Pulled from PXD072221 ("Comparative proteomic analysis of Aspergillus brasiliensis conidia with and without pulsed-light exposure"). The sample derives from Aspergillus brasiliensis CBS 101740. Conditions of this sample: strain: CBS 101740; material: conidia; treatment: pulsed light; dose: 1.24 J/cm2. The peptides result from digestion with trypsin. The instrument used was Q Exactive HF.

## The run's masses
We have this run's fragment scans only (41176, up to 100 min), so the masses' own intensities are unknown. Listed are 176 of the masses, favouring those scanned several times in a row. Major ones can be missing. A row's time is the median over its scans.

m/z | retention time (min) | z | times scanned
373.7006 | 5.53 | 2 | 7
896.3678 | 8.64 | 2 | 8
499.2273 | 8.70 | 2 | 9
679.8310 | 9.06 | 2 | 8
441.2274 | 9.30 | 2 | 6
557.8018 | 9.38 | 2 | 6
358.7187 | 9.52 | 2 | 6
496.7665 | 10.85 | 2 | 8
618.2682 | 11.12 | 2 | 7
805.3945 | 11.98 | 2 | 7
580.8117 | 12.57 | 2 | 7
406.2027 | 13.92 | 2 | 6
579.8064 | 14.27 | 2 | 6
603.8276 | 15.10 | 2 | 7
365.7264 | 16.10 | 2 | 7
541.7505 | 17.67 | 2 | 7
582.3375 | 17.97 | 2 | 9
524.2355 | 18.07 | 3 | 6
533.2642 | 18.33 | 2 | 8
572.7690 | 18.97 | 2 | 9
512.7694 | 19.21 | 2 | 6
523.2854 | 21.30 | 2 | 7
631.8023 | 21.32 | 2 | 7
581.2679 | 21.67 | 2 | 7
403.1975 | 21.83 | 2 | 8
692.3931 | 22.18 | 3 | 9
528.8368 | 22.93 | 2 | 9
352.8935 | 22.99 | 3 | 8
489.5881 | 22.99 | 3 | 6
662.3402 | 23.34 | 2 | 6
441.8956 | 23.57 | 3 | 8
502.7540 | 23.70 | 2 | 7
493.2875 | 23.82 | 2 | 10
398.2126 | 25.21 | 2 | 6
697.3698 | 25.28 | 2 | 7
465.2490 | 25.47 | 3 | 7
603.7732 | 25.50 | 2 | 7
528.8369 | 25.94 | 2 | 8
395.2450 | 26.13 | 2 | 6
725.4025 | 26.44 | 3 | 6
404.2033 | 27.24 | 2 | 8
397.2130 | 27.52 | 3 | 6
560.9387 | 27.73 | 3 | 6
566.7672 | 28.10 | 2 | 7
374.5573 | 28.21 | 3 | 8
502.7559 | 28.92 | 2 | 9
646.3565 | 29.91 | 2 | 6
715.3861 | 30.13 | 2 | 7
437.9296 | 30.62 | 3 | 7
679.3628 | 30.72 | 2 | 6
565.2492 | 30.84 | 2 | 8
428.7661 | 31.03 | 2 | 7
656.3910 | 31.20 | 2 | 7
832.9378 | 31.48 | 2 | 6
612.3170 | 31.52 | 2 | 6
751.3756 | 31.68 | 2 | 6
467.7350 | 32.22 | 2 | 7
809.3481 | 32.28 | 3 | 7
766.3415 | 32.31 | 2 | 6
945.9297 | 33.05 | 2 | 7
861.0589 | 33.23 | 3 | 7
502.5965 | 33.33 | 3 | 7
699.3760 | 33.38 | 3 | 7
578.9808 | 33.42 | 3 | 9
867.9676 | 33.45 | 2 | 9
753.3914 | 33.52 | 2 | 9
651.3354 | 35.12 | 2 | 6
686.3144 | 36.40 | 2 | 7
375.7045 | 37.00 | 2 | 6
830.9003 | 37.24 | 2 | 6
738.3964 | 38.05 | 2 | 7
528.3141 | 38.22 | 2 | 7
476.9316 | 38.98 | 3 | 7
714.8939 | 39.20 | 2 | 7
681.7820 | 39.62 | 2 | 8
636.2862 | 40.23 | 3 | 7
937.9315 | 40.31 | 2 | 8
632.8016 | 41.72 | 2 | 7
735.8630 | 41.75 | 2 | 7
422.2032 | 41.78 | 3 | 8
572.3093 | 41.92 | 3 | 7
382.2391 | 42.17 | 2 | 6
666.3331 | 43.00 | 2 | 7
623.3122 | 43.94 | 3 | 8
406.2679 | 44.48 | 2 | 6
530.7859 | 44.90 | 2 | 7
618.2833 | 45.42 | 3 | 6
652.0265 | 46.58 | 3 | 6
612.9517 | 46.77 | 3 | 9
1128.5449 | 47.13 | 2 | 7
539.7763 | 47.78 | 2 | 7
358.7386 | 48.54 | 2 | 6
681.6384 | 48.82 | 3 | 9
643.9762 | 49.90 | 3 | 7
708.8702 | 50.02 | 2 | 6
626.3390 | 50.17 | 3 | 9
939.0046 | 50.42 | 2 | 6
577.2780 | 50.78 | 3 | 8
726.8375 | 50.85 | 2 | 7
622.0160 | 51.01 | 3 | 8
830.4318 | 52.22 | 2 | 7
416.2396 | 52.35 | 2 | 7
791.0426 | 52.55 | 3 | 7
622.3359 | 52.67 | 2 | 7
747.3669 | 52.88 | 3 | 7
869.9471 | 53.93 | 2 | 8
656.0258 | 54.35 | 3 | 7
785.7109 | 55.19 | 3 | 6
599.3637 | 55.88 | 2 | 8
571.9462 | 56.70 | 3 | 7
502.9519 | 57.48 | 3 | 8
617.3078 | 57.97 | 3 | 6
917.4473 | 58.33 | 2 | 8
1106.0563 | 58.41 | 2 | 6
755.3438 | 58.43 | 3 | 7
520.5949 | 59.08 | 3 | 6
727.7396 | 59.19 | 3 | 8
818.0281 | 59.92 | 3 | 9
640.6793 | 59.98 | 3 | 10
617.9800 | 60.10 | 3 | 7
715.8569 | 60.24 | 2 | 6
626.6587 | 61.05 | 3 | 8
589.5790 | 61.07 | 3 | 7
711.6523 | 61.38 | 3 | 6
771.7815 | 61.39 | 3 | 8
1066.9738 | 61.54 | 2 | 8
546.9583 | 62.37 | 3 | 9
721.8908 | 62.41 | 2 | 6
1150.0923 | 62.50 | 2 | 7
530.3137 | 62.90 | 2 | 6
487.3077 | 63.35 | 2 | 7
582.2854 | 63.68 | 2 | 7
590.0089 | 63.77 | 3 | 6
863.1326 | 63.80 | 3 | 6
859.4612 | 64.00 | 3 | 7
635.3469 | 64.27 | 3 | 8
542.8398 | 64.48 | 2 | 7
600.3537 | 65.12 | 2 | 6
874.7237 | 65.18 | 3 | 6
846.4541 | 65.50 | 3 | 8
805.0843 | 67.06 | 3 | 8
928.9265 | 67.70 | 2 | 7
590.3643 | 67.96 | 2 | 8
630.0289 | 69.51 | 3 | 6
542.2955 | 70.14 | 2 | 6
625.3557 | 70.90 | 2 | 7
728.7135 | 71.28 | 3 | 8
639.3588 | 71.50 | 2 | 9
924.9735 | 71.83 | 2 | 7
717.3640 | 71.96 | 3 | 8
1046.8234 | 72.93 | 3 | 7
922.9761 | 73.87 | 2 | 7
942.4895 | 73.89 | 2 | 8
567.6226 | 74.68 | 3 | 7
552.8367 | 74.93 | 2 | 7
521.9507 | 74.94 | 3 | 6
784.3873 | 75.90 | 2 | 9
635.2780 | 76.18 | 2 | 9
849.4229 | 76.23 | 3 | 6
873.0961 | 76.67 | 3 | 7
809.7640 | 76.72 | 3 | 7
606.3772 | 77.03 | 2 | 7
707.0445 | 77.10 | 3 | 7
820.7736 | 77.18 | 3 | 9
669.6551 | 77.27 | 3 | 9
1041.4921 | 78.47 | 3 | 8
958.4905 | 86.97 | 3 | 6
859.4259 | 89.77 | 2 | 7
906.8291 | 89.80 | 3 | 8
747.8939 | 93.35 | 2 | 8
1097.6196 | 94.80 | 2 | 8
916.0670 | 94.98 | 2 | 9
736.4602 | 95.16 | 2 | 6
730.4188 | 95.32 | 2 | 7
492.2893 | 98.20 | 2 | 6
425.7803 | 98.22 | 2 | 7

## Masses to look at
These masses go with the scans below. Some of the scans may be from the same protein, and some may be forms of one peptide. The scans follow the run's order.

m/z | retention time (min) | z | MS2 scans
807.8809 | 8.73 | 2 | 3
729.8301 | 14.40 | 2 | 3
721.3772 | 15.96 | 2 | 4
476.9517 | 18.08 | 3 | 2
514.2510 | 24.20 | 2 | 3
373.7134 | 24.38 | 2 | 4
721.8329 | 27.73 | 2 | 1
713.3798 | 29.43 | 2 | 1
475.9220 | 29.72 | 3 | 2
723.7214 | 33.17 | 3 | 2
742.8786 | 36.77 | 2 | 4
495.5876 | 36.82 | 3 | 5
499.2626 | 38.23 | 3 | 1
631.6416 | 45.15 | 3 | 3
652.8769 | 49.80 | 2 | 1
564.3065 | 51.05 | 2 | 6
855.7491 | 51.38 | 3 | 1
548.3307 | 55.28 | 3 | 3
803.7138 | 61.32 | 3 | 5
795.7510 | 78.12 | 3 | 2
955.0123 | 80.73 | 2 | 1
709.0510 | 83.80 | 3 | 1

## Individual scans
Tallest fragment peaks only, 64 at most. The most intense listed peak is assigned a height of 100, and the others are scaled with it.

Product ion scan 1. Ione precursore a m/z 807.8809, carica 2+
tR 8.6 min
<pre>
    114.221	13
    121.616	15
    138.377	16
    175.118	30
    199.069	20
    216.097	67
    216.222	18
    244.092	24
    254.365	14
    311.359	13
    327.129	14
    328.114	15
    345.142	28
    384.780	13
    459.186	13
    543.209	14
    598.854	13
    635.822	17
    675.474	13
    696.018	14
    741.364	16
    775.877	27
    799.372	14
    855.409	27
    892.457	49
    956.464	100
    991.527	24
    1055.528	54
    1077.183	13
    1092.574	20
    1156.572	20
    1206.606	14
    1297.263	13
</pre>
Fragment ions:
mz,ion
175.12,y_1 +R
741.36,y_6
855.41,y_7 +N
956.46,y_8 +T
1055.53,y_9 +V
1156.57,y_10 +T
635.82,y_11^2 +N
216.10,b_2 +TN
345.14,b_3 +E
459.19,b_4 +N
892.46,y_8-CH4SO
991.53,y_9-CH4SO
1092.57,y_10-CH4SO
199.07,b_2-NH3
327.13,b_3-H2O
328.11,b_3-NH3
543.21,b_5-NH3
775.88,p-CH4SO^2
799.37,p-NH3^2
244.09,internal-NE
Best match: TNENTVTNAM(+15.99)YGKR (confident)

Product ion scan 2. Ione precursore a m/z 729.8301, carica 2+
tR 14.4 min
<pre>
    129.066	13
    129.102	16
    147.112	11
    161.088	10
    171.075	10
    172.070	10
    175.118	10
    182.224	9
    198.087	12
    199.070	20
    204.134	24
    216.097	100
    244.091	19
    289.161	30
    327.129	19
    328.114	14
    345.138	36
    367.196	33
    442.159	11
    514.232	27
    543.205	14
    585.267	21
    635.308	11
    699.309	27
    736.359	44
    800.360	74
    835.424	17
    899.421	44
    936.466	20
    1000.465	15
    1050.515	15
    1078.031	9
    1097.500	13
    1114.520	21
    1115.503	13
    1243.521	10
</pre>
Relative to scan 1, this peptide measures about 156.10 Da lighter. Recurring here: that scan's b_2 and b_3. Shifted by that mass: scan 1's y_6 to 585.27 (y_5 here), y_7 to 699.31 (y_6 here), y_8 to 800.36 (y_7 here), y_9 to 899.42 (y_8 here), y_10 to 1000.47 (y_9 here).
Fragment ions:
mz,ion
147.11,y_1 +K
204.13,y_2 +G
367.20,y_3 +Y
514.23,y_4 +M(+15.99)
585.27,y_5 +A
699.31,y_6 +N
800.36,y_7 +T
899.42,y_8 +V
1000.47,y_9 +T
1114.52,y_10 +N
216.10,b_2 +TN
345.14,b_3 +E
129.10,y_1-H2O
635.31,y_6-CH4SO
736.36,y_7-CH4SO
835.42,y_8-CH4SO
1050.52,y_10-CH4SO
1097.50,y_10-NH3
198.09,b_2-H2O
199.07,b_2-NH3
327.13,b_3-H2O
328.11,b_3-NH3
442.16,b_4-NH3
543.21,b_5-NH3
244.09,internal-NE
Best match: TNENTVTNAM(+15.99)YGK (confident)

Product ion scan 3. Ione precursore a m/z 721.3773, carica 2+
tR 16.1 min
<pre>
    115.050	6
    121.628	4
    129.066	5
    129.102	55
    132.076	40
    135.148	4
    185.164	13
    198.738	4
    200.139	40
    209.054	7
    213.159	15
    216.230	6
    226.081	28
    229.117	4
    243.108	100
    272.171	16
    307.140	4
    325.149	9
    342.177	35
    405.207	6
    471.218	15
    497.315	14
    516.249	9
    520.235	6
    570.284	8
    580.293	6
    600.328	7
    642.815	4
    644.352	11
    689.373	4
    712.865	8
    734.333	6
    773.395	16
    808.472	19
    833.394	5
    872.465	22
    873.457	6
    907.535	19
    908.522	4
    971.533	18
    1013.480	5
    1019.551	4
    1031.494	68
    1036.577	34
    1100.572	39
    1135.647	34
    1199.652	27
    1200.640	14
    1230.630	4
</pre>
Fragment ions:
mz,ion
272.17,y_2 +PR
497.32,y_4 +PK
644.35,y_5 +M(+15.99)
773.40,y_6 +E
872.47,y_7 +V
971.53,y_8 +V
1100.57,y_9 +E
1199.65,y_10 +V
600.33,y_10^2
243.11,b_2 +NQ
342.18,b_3 +V
471.22,b_4 +E
570.28,b_5 +V
907.54,y_8-CH4SO
1036.58,y_9-CH4SO
1135.65,y_10-CH4SO
226.08,b_2-NH3
325.15,b_3-NH3
689.37,p-CH4SO^2
712.87,p-NH3^2
229.12,internal-VE
Best match: NQVEVVEM(+15.99)PKPR (confident)
Likely interfering peptide: LVAKPTVVDDNGSK, 2+, precursor 721.90. Ions: b_2 213.16, y_4 405.21, y_5 520.24, y_7 734.33, y_8 833.39, y_10 1031.49, y_12 1230.63

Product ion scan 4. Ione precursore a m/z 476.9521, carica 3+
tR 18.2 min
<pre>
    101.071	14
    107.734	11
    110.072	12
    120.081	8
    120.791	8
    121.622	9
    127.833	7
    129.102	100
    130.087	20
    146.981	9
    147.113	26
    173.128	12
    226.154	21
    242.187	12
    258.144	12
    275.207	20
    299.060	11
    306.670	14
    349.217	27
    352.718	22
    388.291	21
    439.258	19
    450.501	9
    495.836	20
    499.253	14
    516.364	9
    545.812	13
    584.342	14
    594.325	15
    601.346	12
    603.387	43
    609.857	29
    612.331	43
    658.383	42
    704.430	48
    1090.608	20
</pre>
Fragment ions:
mz,ion
147.11,y_1 +K
275.21,y_2 +K
388.29,y_3 +L
603.39,y_5 +SQ
704.43,y_6 +T
352.72,y_6^2
1090.61,y_10
545.81,y_10^2
609.86,y_11^2 +K
658.38,y_12^2 +P
439.26,y_12^3
612.33,b_6
306.67,b_6^2
129.10,y_1-H2O
130.09,y_1-NH3
601.35,y_11-NH3^2
594.33,b_6-H2O
584.34,a_6
226.15,internal-PK
242.19,internal-LK
499.25,internal-PKGES
101.07,immonium Q
Best match: LPKGESITSQLKK (confident)

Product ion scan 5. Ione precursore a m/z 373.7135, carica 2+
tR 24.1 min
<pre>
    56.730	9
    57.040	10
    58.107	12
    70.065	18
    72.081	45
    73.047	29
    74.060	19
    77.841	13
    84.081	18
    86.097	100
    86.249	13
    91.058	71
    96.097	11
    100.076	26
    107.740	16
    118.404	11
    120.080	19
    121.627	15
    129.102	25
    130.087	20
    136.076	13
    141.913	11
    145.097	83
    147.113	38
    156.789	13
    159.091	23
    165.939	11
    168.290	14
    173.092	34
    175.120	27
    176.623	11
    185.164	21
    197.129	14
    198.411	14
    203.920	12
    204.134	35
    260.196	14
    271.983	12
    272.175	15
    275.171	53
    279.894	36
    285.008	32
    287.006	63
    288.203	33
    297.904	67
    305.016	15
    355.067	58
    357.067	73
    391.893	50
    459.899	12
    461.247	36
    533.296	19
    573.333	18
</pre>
Fragment ions:
mz,ion
147.11,y_1 +K
204.13,y_2 +G
275.17,y_3 +A
461.25,y_4 +W
173.09,b_2 +AT
129.10,y_1-H2O
130.09,y_1-NH3
145.10,a_2
74.06,immonium T
84.08,immonium K-NH3
86.10,immonium L/I
159.09,immonium W
Best match: ATIWAGK (probable)

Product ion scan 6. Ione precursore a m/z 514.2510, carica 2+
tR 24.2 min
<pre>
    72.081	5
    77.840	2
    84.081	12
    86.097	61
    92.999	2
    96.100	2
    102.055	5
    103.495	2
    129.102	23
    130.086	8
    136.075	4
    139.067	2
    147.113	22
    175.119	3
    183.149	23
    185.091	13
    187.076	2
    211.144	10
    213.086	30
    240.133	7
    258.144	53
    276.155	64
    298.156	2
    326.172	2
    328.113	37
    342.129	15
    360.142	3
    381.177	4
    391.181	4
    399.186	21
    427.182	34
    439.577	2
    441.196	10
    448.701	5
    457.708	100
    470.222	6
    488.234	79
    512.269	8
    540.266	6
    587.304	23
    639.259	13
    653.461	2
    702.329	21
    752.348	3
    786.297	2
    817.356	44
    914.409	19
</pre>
Fragment ions:
mz,ion
147.11,y_1 +K
276.16,y_2 +E
391.18,y_3 +D
488.23,y_4 +P
587.30,y_5 +V
702.33,y_6 +D
817.36,y_7 +D
914.41,y_8 +P
457.71,y_8^2
211.14,b_2 +LP
326.17,b_3 +D
441.20,b_4 +D
540.27,b_5 +V
752.35,b_7 +PD
129.10,y_1-H2O
130.09,y_1-NH3
258.14,y_2-H2O
470.22,y_4-H2O
448.70,y_8-H2O^2
183.15,a_2
512.27,a_5
185.09,internal-PD-CO
213.09,internal-PD
328.11,internal-PDD
342.13,internal-PDE
427.18,internal-PDDV
639.26,internal-PDDVPD
72.08,immonium V
84.08,immonium K-NH3
86.10,immonium L/I
102.06,immonium E
Best match: LPDDVPDEK (confident)

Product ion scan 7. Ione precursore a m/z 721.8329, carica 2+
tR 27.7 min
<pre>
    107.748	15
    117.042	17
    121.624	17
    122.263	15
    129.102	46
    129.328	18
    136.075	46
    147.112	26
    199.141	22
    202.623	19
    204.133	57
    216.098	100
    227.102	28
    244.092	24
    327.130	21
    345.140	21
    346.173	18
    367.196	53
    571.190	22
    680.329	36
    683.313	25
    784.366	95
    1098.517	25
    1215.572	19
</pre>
Against scan 2, the neutral mass is about 15.99 Da lighter. Recurring here: scan 2's b_2, b_3, y_1, y_2 and y_3. Shifted by that mass: that scan's y_6 to 683.31, y_7 to 784.37, y_10 to 1098.52.
Fragment ions:
mz,ion
147.11,y_1 +K
204.13,y_2 +G
367.20,y_3 +Y
683.31,y_6 +NAM
784.37,y_7 +T
1098.52,y_10 +NTV
216.10,b_2 +TN
345.14,b_3 +E
129.10,y_1-H2O
327.13,b_3-H2O
244.09,internal-NE
136.08,immonium Y
Best match: TNENTVTNAMYGK (confident)

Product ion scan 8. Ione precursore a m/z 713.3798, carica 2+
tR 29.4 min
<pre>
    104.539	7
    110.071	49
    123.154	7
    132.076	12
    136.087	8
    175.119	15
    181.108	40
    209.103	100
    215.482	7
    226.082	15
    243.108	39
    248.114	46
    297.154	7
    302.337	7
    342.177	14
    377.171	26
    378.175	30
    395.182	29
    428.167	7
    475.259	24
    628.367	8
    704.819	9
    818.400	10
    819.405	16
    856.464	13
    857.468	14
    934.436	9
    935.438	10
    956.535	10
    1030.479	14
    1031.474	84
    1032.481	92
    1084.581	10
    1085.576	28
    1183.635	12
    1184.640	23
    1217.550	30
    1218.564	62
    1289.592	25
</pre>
Relative to scan 3, this peptide measures about 15.99 Da lighter. Shared peaks include scan 3's b_2 and b_3. Moved by the same mass: that scan's y_7 to 856.46, y_9 to 1084.58.
Fragment ions:
mz,ion
175.12,y_1 +R
856.46,y_7
1084.58,y_9 +EV
243.11,b_2 +NQ
342.18,b_3 +V
226.08,b_2-NH3
857.47,y_7 13C
Best match: NQVEVVEMPKPR (probable)
Likely interfering peptide: HAWPDVEDAQTR, 2+, precursor 712.83. Ions: b_2 209.10, b_3 395.18, y_4 475.26, y_7 818.40, y_9 1030.48

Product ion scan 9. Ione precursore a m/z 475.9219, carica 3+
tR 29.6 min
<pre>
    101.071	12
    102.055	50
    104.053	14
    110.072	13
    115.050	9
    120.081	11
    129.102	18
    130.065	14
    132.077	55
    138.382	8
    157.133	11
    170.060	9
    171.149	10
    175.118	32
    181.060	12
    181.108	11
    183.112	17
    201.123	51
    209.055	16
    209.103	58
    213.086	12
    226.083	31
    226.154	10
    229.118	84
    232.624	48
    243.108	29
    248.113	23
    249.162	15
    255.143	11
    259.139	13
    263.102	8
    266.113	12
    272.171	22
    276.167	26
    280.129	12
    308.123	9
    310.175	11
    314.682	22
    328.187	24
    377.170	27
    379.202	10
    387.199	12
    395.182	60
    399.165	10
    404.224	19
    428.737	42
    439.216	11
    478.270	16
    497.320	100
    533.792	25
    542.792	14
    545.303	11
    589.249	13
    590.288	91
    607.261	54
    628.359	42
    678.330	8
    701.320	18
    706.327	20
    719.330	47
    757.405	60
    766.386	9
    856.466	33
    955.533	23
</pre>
The same neutral mass as scan 8, at another charge and at about the same time. Recurring here: that scan's b_2, y_1 and y_7.
Fragment ions:
mz,ion
175.12,y_1 +R
272.17,y_2 +P
497.32,y_4 +PK
249.16,y_4^2
628.36,y_5 +M
314.68,y_5^2
757.41,y_6 +E
379.20,y_6^2
856.47,y_7 +V
428.74,y_7^2
955.53,y_8 +V
478.27,y_8^2
542.79,y_9^2 +E
243.11,b_2 +NQ
255.14,y_2-NH3
533.79,y_9-H2O^2
226.08,b_2-NH3
310.18,internal-VEV-H2O
328.19,internal-VEV
101.07,immonium Q
102.06,immonium E
104.05,immonium M
Best match: NQVEVVEMPKPR (confident)
Likely interfering peptide: HAWPDVEDAQTR, 3+, precursor 475.56. Ions: b_2 209.10, y_2 276.17, b_3 395.18, y_3 404.22, y_5 590.29, b_5 607.26, b_6 706.33, y_6 719.33

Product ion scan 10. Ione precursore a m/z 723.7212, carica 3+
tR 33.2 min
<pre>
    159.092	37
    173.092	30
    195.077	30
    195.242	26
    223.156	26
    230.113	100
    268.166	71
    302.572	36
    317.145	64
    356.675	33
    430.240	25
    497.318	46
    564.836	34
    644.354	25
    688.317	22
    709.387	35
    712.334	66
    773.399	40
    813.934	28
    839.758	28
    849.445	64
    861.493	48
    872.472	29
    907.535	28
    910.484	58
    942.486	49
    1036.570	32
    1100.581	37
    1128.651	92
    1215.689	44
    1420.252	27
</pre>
Compared with scan 3, the neutral mass is about 727.40 Da heavier. Recurring here: scan 3's y_4, y_5, y_6, y_7 and y_9.
Fragment ions:
mz,ion
497.32,y_4
644.35,y_5 +M(+15.99)
773.40,y_6 +E
872.47,y_7 +V
1100.58,y_9 +EV
813.93,y_14^2
849.45,y_15^2 +A
942.49,y_16^2 +W
173.09,b_2 +AT
907.54,y_8-CH4SO
1036.57,y_9-CH4SO
268.17,b_3-H2O
159.09,immonium W
Best match: ATIWAGKNQVEVVEM(+15.99)PKPR (confident)

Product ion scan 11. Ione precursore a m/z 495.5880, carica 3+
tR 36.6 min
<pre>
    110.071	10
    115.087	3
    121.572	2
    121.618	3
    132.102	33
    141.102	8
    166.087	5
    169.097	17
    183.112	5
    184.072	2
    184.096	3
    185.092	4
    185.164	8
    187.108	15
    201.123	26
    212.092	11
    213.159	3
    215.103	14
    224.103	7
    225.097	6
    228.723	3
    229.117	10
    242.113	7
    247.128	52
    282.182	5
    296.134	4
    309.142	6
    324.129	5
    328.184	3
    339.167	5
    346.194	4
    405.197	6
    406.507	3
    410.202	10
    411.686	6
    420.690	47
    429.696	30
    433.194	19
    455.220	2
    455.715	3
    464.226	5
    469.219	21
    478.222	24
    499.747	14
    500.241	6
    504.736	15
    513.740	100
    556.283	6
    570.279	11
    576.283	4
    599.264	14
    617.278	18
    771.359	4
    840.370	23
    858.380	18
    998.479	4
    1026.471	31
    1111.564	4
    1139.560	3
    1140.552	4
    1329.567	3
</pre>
Fragment ions:
mz,ion
132.10,y_1 +L
247.13,y_2 +D
346.19,y_3 +V
225.10,b_2 +HS
296.13,b_3 +A
433.19,b_4 +H
617.28,b_6 +PS
309.14,b_6^2
771.36,b_8 +PG
858.38,b_9 +S
429.70,b_9^2
478.22,b_10^2 +P
1026.47,b_11 +A
513.74,b_11^2
1139.56,b_12 +L
570.28,b_12^2
229.12,y_2-H2O
328.18,y_3-H2O
599.26,b_6-H2O
840.37,b_9-H2O
420.69,b_9-H2O^2
469.22,b_10-H2O^2
504.74,b_11-H2O^2
405.20,a_4
998.48,a_11
1111.56,a_12
141.10,internal-PA-CO
169.10,internal-PA
185.09,internal-PS
185.16,internal-LV-CO
187.11,internal-VD-CO
213.16,internal-LV
215.10,internal-VD
224.10,internal-SPG-H2O
242.11,internal-SPG
282.18,internal-PAL
339.17,internal-PSPG
410.20,internal-PGSPA
110.07,immonium H
Best match: HSAHPSPGSPALVDL (confident)

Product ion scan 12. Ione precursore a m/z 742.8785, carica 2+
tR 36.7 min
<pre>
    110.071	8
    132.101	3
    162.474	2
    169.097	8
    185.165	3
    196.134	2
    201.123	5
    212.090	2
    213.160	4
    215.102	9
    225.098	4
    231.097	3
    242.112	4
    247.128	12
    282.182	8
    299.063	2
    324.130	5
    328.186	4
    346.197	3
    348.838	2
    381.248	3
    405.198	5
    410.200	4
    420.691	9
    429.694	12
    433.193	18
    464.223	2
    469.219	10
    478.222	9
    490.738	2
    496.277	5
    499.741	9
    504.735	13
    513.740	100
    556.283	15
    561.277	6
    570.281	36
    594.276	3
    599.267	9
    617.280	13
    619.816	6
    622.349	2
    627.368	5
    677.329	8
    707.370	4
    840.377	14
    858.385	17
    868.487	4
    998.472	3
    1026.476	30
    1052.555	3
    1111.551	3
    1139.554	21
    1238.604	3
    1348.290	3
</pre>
Same neutral mass as scan 11, at another charge and at about the same time. Recurring here: scan 11's b_10^2, b_11, b_11^2, b_12, b_12^2, y_1, y_2 and y_3.
Fragment ions:
mz,ion
132.10,y_1 +L
247.13,y_2 +D
346.20,y_3 +V
627.37,y_6 +PAL
1052.56,y_11
225.10,b_2 +HS
433.19,b_4 +AH
617.28,b_6 +PS
858.39,b_9 +PGS
429.69,b_9^2
478.22,b_10^2 +P
1026.48,b_11 +A
513.74,b_11^2
1139.55,b_12 +L
570.28,b_12^2
619.82,b_13^2 +V
677.33,b_14^2 +D
328.19,y_3-H2O
599.27,b_6-H2O
840.38,b_9-H2O
420.69,b_9-H2O^2
469.22,b_10-H2O^2
504.74,b_11-H2O^2
561.28,b_12-H2O^2
405.20,a_4
998.47,a_11
169.10,internal-PA
185.17,internal-LV-CO
213.16,internal-LV
215.10,internal-VD
242.11,internal-SPG
282.18,internal-PAL
381.25,internal-PALV
410.20,internal-PGSPA
496.28,internal-PALVD
110.07,immonium H
Best match: HSAHPSPGSPALVDL (confident)

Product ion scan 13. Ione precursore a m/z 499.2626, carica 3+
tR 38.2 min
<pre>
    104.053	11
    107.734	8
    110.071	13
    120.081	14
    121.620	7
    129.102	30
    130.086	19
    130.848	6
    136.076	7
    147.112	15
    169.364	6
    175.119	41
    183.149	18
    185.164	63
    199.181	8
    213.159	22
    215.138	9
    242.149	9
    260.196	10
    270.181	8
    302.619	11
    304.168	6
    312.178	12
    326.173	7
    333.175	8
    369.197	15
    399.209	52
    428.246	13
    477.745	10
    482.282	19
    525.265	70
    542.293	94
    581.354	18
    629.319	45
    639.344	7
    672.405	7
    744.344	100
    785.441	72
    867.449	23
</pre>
Fragment ions:
mz,ion
175.12,y_1 +R
312.18,y_2 +H
399.21,y_3 +S
629.32,y_5 +MV
744.34,y_6 +D
477.75,y_8^2 +PL
428.25,b_4
542.29,b_5 +N
639.34,b_6 +P
867.45,b_8 +LD
525.27,b_5-NH3
326.17,internal-PLD
104.05,immonium M
110.07,immonium H
Best match: KGEINPLDMVSHR (confident)

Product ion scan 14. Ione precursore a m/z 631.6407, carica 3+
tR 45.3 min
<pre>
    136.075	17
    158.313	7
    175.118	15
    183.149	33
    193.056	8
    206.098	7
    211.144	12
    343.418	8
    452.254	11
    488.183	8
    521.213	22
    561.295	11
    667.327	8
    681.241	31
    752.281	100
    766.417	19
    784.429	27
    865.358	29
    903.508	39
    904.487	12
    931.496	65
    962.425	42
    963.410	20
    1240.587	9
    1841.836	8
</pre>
Fragment ions:
mz,ion
175.12,y_1 +R
521.21,y_4 +GEC(+57.02)
681.24,y_5 +C(+57.02)
752.28,y_6 +A
865.36,y_7 +I
962.43,y_8 +P
784.43,b_8
931.50,b_9 +F
766.42,b_8-H2O
903.51,a_9
183.15,internal-PI-CO
211.14,internal-PI
Best match: VGDRVVASFPIAC(+57.02)GEC(+57.02)R (probable)

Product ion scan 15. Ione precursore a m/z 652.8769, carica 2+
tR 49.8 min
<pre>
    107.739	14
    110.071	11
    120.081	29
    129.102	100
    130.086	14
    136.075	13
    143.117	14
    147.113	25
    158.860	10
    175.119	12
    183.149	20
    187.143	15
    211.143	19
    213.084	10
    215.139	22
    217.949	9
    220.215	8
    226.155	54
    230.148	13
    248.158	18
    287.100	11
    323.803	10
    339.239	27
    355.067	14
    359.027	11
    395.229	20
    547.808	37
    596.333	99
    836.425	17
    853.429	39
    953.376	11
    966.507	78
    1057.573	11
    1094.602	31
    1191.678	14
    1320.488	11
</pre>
Fragment ions:
mz,ion
147.11,y_1 +K
248.16,y_2 +T
395.23,y_3 +F
853.43,y_7
966.51,y_8 +L
1094.60,y_9 +K
547.81,y_9^2
1191.68,y_10 +P
596.33,y_10^2
211.14,b_2 +IP
339.24,b_3 +K
1057.57,b_9
129.10,y_1-H2O
130.09,y_1-NH3
230.15,y_2-H2O
183.15,a_2
187.14,internal-TL-CO
215.14,internal-TL
226.16,internal-PK
120.08,immonium F
Best match: IPKLETLDFTK (confident)

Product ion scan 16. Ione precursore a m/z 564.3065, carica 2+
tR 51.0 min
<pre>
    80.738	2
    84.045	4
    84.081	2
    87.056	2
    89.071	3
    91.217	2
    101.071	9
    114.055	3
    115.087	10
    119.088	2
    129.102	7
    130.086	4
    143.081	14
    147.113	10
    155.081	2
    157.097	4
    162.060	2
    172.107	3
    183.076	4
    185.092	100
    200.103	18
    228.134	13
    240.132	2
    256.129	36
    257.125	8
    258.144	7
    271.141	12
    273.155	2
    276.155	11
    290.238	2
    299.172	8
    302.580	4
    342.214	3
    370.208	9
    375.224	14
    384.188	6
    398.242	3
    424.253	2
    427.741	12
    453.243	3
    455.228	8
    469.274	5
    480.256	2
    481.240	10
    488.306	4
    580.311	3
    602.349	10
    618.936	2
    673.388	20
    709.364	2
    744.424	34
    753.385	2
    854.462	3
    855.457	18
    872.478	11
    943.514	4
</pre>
Fragment ions:
mz,ion
147.11,y_1 +K
276.16,y_2 +E
375.22,y_3 +V
488.31,y_4 +L
602.35,y_5 +N
673.39,y_6 +A
744.42,y_7 +A
872.48,y_8 +Q
943.51,y_9 +A
114.06,b_1 +(+42.01)-A
185.09,b_2 +A
256.13,b_3 +A
384.19,b_4 +Q
455.23,b_5 +A
753.39,b_8 +ANL
129.10,y_1-H2O
130.09,y_1-NH3
258.14,y_2-H2O
854.46,y_8-H2O
855.46,y_8-NH3
427.74,y_8-H2O^2
157.10,a_2
228.13,a_3
115.09,internal-AA-CO
143.08,internal-AA
172.11,internal-AQ-CO
200.10,internal-AQ
257.13,internal-AAN
271.14,internal-AAQ
299.17,internal-ANL
370.21,internal-AANL
398.24,internal-ANLV
84.05,immonium E-H2O
84.08,immonium K-NH3
87.06,immonium N
101.07,immonium Q
Best match: (+42.01)-AAAQAANLVEK (confident)

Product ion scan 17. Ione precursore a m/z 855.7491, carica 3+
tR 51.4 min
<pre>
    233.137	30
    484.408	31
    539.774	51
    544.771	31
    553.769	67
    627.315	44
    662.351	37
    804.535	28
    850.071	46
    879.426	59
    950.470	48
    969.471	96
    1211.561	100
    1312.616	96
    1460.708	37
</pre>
Fragment ions:
mz,ion
879.43,y_8
950.47,y_9 +A
1211.56,y_12 +GGF
1312.62,y_13 +T
662.35,b_6
969.47,b_9 +GYS
553.77,b_10^2 +H
627.32,b_11^2 +F
544.77,b_10-H2O^2
850.07,p-NH3^3
Best match: RTSGIFGYSHFTGGFAGGQAEYVR (probable)

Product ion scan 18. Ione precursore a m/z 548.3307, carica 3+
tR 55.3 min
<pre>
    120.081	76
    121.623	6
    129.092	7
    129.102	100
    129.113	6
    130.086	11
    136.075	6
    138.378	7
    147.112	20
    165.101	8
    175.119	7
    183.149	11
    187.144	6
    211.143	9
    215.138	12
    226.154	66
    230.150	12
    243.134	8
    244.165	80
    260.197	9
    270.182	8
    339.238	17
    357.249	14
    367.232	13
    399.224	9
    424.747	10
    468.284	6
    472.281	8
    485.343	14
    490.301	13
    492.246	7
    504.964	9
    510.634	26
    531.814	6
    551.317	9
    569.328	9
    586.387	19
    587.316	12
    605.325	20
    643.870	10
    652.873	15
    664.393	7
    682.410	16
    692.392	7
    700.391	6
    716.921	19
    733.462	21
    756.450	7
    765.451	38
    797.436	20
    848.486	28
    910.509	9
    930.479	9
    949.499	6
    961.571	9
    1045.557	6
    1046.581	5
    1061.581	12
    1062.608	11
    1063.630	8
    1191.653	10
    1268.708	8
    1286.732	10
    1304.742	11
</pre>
Relative to scan 15, the neutral mass is about 338.23 Da heavier. Recurring here: that scan's b_2, b_3 and y_1. Shifted by that mass, divided by the ion's charge: that scan's y_2 to 586.39 (y_5 here), y_3 to 733.46 (y_6 here), y_7 to 1191.65 (y_10 here), y_8 to 1304.74 (y_11 here), y_9^2 to 716.92 (y_12^2 here).
Fragment ions:
mz,ion
147.11,y_1 +K
244.17,y_2 +P
357.25,y_3 +L
485.34,y_4 +K
586.39,y_5 +T
733.46,y_6 +F
367.23,y_6^2
848.49,y_7 +D
424.75,y_7^2
961.57,y_8 +L
1062.61,y_9 +T
531.81,y_9^2
1191.65,y_10 +E
1304.74,y_11 +L
652.87,y_11^2
716.92,y_12^2 +K
765.45,y_13^2 +P
510.63,y_13^3
211.14,b_2 +IP
339.24,b_3 +K
682.41,b_6 +LET
1286.73,b_11
643.87,b_11^2
129.10,y_1-H2O
130.09,y_1-NH3
226.15,y_2-H2O
472.28,y_8-H2O^2
756.45,y_13-H2O^2
664.39,b_6-H2O
1268.71,b_11-H2O
183.15,a_2
187.14,internal-TL-CO
215.14,internal-TL
230.15,internal-TK
243.13,internal-LE
490.30,internal-FTKL
492.25,internal-DFTK
569.33,internal-PKLET
120.08,immonium F
Best match: IPKLETLDFTKLPK (confident)

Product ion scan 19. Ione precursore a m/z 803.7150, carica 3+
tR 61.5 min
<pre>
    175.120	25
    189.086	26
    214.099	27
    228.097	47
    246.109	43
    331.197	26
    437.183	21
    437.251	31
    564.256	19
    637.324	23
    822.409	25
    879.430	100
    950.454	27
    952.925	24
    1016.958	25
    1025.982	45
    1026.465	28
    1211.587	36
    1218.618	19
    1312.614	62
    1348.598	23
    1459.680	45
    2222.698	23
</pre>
Fragment ions:
mz,ion
175.12,y_1 +R
437.25,y_3 +YV
637.32,y_5 +AE
822.41,y_7 +GQ
879.43,y_8 +G
1211.59,y_12
1025.98,y_19^2
189.09,b_2 +TS
246.11,b_3 +G
950.45,b_9
1312.61,b_13
1459.68,b_14 +F
1016.96,y_19-H2O^2
228.10,b_3-H2O
Best match: TSGIFGYSHFTGGFAGGQAEYVR (confident)

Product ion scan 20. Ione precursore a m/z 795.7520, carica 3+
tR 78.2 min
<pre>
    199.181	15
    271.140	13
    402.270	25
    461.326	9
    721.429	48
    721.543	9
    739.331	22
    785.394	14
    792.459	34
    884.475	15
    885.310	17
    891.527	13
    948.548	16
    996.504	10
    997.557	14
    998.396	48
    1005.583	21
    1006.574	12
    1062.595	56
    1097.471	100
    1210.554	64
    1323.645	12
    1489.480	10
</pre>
Fragment ions: -
Best match: not identified

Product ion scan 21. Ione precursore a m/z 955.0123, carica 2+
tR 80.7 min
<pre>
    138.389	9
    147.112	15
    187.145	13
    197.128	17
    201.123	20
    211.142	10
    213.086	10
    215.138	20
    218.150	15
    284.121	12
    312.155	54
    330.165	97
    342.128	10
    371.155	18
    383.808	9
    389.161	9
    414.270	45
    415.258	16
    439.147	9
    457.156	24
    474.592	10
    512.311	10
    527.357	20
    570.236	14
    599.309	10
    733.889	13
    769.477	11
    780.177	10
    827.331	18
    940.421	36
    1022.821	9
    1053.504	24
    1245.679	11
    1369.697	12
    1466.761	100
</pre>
Fragment ions:
mz,ion
147.11,y_1 +K
218.15,y_2 +A
414.27,y_4 +PV
527.36,y_5 +L
769.48,y_7 +EI
1466.76,y_13
733.89,y_13^2
215.14,b_2 +LT
330.17,b_3 +D
201.12,y_2-NH3
197.13,b_2-H2O
312.16,b_3-H2O
187.15,a_2
211.14,internal-IP
213.09,internal-PD
342.13,internal-PDE
457.16,internal-PDED
570.24,internal-PDEDL
Best match: LTDIPDEDLQEILPVAK (confident)

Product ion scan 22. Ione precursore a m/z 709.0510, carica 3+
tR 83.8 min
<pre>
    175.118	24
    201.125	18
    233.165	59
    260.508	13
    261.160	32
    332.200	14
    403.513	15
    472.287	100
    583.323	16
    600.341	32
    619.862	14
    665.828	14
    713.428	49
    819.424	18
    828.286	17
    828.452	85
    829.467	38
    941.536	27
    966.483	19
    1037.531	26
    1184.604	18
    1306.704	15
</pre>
Fragment ions:
mz,ion
175.12,y_1 +R
472.29,y_4 +PLS
600.34,y_5 +Q
713.43,y_6 +I
828.45,y_7 +D
941.54,y_8 +L
1306.70,y_11 +FAF
261.16,b_2 +LF
819.42,b_7
966.48,b_8 +F
1037.53,b_9 +A
1184.60,b_10 +F
583.32,y_5-NH3
233.17,a_2
Best match: LFESDKVFAFLDIQPLSR (confident)

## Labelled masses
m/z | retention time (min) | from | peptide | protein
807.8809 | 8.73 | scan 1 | TNENTVTNAM(+15.99)YGKR | Alcohol dehydrogenase-like N-terminal domain-containing protein (A0A1L9UCB3)
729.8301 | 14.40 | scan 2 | TNENTVTNAM(+15.99)YGK | Alcohol dehydrogenase-like N-terminal domain-containing protein (A0A1L9UCB3)
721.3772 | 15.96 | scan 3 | NQVEVVEM(+15.99)PKPR | Alcohol dehydrogenase-like N-terminal domain-containing protein (A0A1L9UCB3)
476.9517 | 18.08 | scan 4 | LPKGESITSQLKK | Alcohol dehydrogenase-like N-terminal domain-containing protein (A0A1L9UCB3)
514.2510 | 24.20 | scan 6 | LPDDVPDEK | Alcohol dehydrogenase-like N-terminal domain-containing protein (A0A1L9UCB3)
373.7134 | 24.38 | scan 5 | ATIWAGK | Alcohol dehydrogenase-like N-terminal domain-containing protein (A0A1L9UCB3)
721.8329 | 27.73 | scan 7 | TNENTVTNAMYGK | Alcohol dehydrogenase-like N-terminal domain-containing protein (A0A1L9UCB3)
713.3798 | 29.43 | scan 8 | NQVEVVEMPKPR | Alcohol dehydrogenase-like N-terminal domain-containing protein (A0A1L9UCB3)
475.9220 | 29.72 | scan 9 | NQVEVVEMPKPR | Alcohol dehydrogenase-like N-terminal domain-containing protein (A0A1L9UCB3)
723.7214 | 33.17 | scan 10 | ATIWAGKNQVEVVEM(+15.99)PKPR | Alcohol dehydrogenase-like N-terminal domain-containing protein (A0A1L9UCB3)
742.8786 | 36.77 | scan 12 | HSAHPSPGSPALVDL | Alcohol dehydrogenase-like N-terminal domain-containing protein (A0A1L9UCB3)
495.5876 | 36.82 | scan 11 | HSAHPSPGSPALVDL | Alcohol dehydrogenase-like N-terminal domain-containing protein (A0A1L9UCB3)
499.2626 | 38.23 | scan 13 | KGEINPLDMVSHR | Alcohol dehydrogenase-like N-terminal domain-containing protein (A0A1L9UCB3)
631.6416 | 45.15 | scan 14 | VGDRVVASFPIAC(+57.02)GEC(+57.02)R | Alcohol dehydrogenase-like N-terminal domain-containing protein (A0A1L9UCB3)
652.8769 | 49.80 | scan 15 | IPKLETLDFTK | Alcohol dehydrogenase-like N-terminal domain-containing protein (A0A1L9UCB3)
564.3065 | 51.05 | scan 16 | (+42.01)-AAAQAANLVEK | Alcohol dehydrogenase-like N-terminal domain-containing protein (A0A1L9UCB3)
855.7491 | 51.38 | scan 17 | RTSGIFGYSHFTGGFAGGQAEYVR | Alcohol dehydrogenase-like N-terminal domain-containing protein (A0A1L9UCB3)
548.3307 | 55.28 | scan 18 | IPKLETLDFTKLPK | Alcohol dehydrogenase-like N-terminal domain-containing protein (A0A1L9UCB3)
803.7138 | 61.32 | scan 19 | TSGIFGYSHFTGGFAGGQAEYVR | Alcohol dehydrogenase-like N-terminal domain-containing protein (A0A1L9UCB3)
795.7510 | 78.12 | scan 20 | unlabelled | -
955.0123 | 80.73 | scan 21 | LTDIPDEDLQEILPVAK | Adenosine 5'-monophosphoramidase HNT1 (A0A1L9UNM0)
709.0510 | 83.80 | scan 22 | LFESDKVFAFLDIQPLSR | Adenosine 5'-monophosphoramidase HNT1 (A0A1L9UNM0)

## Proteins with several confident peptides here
- Scans 1, 2, 3, 4, 5, 6, 7, 8, 9, 10, 11, 12, 13, 14, 15, 16, 17, 18 and 19: 15 peptides of Alcohol dehydrogenase-like N-terminal domain-containing protein (ASPBRDRAFT_45633, A0A1L9UCB3). These scans cover residues 2-12, 43-61, 118-134, 147-183, 194-202, 271-294, 392-404 and 433-447 of its 447 residues.
- Scans 21 and 22: 2 peptides of Adenosine 5'-monophosphoramidase HNT1 (ASPBRDRAFT_496018, A0A1L9UNM0). These scans cover residues 21-38 and 52-68 of its 135 residues.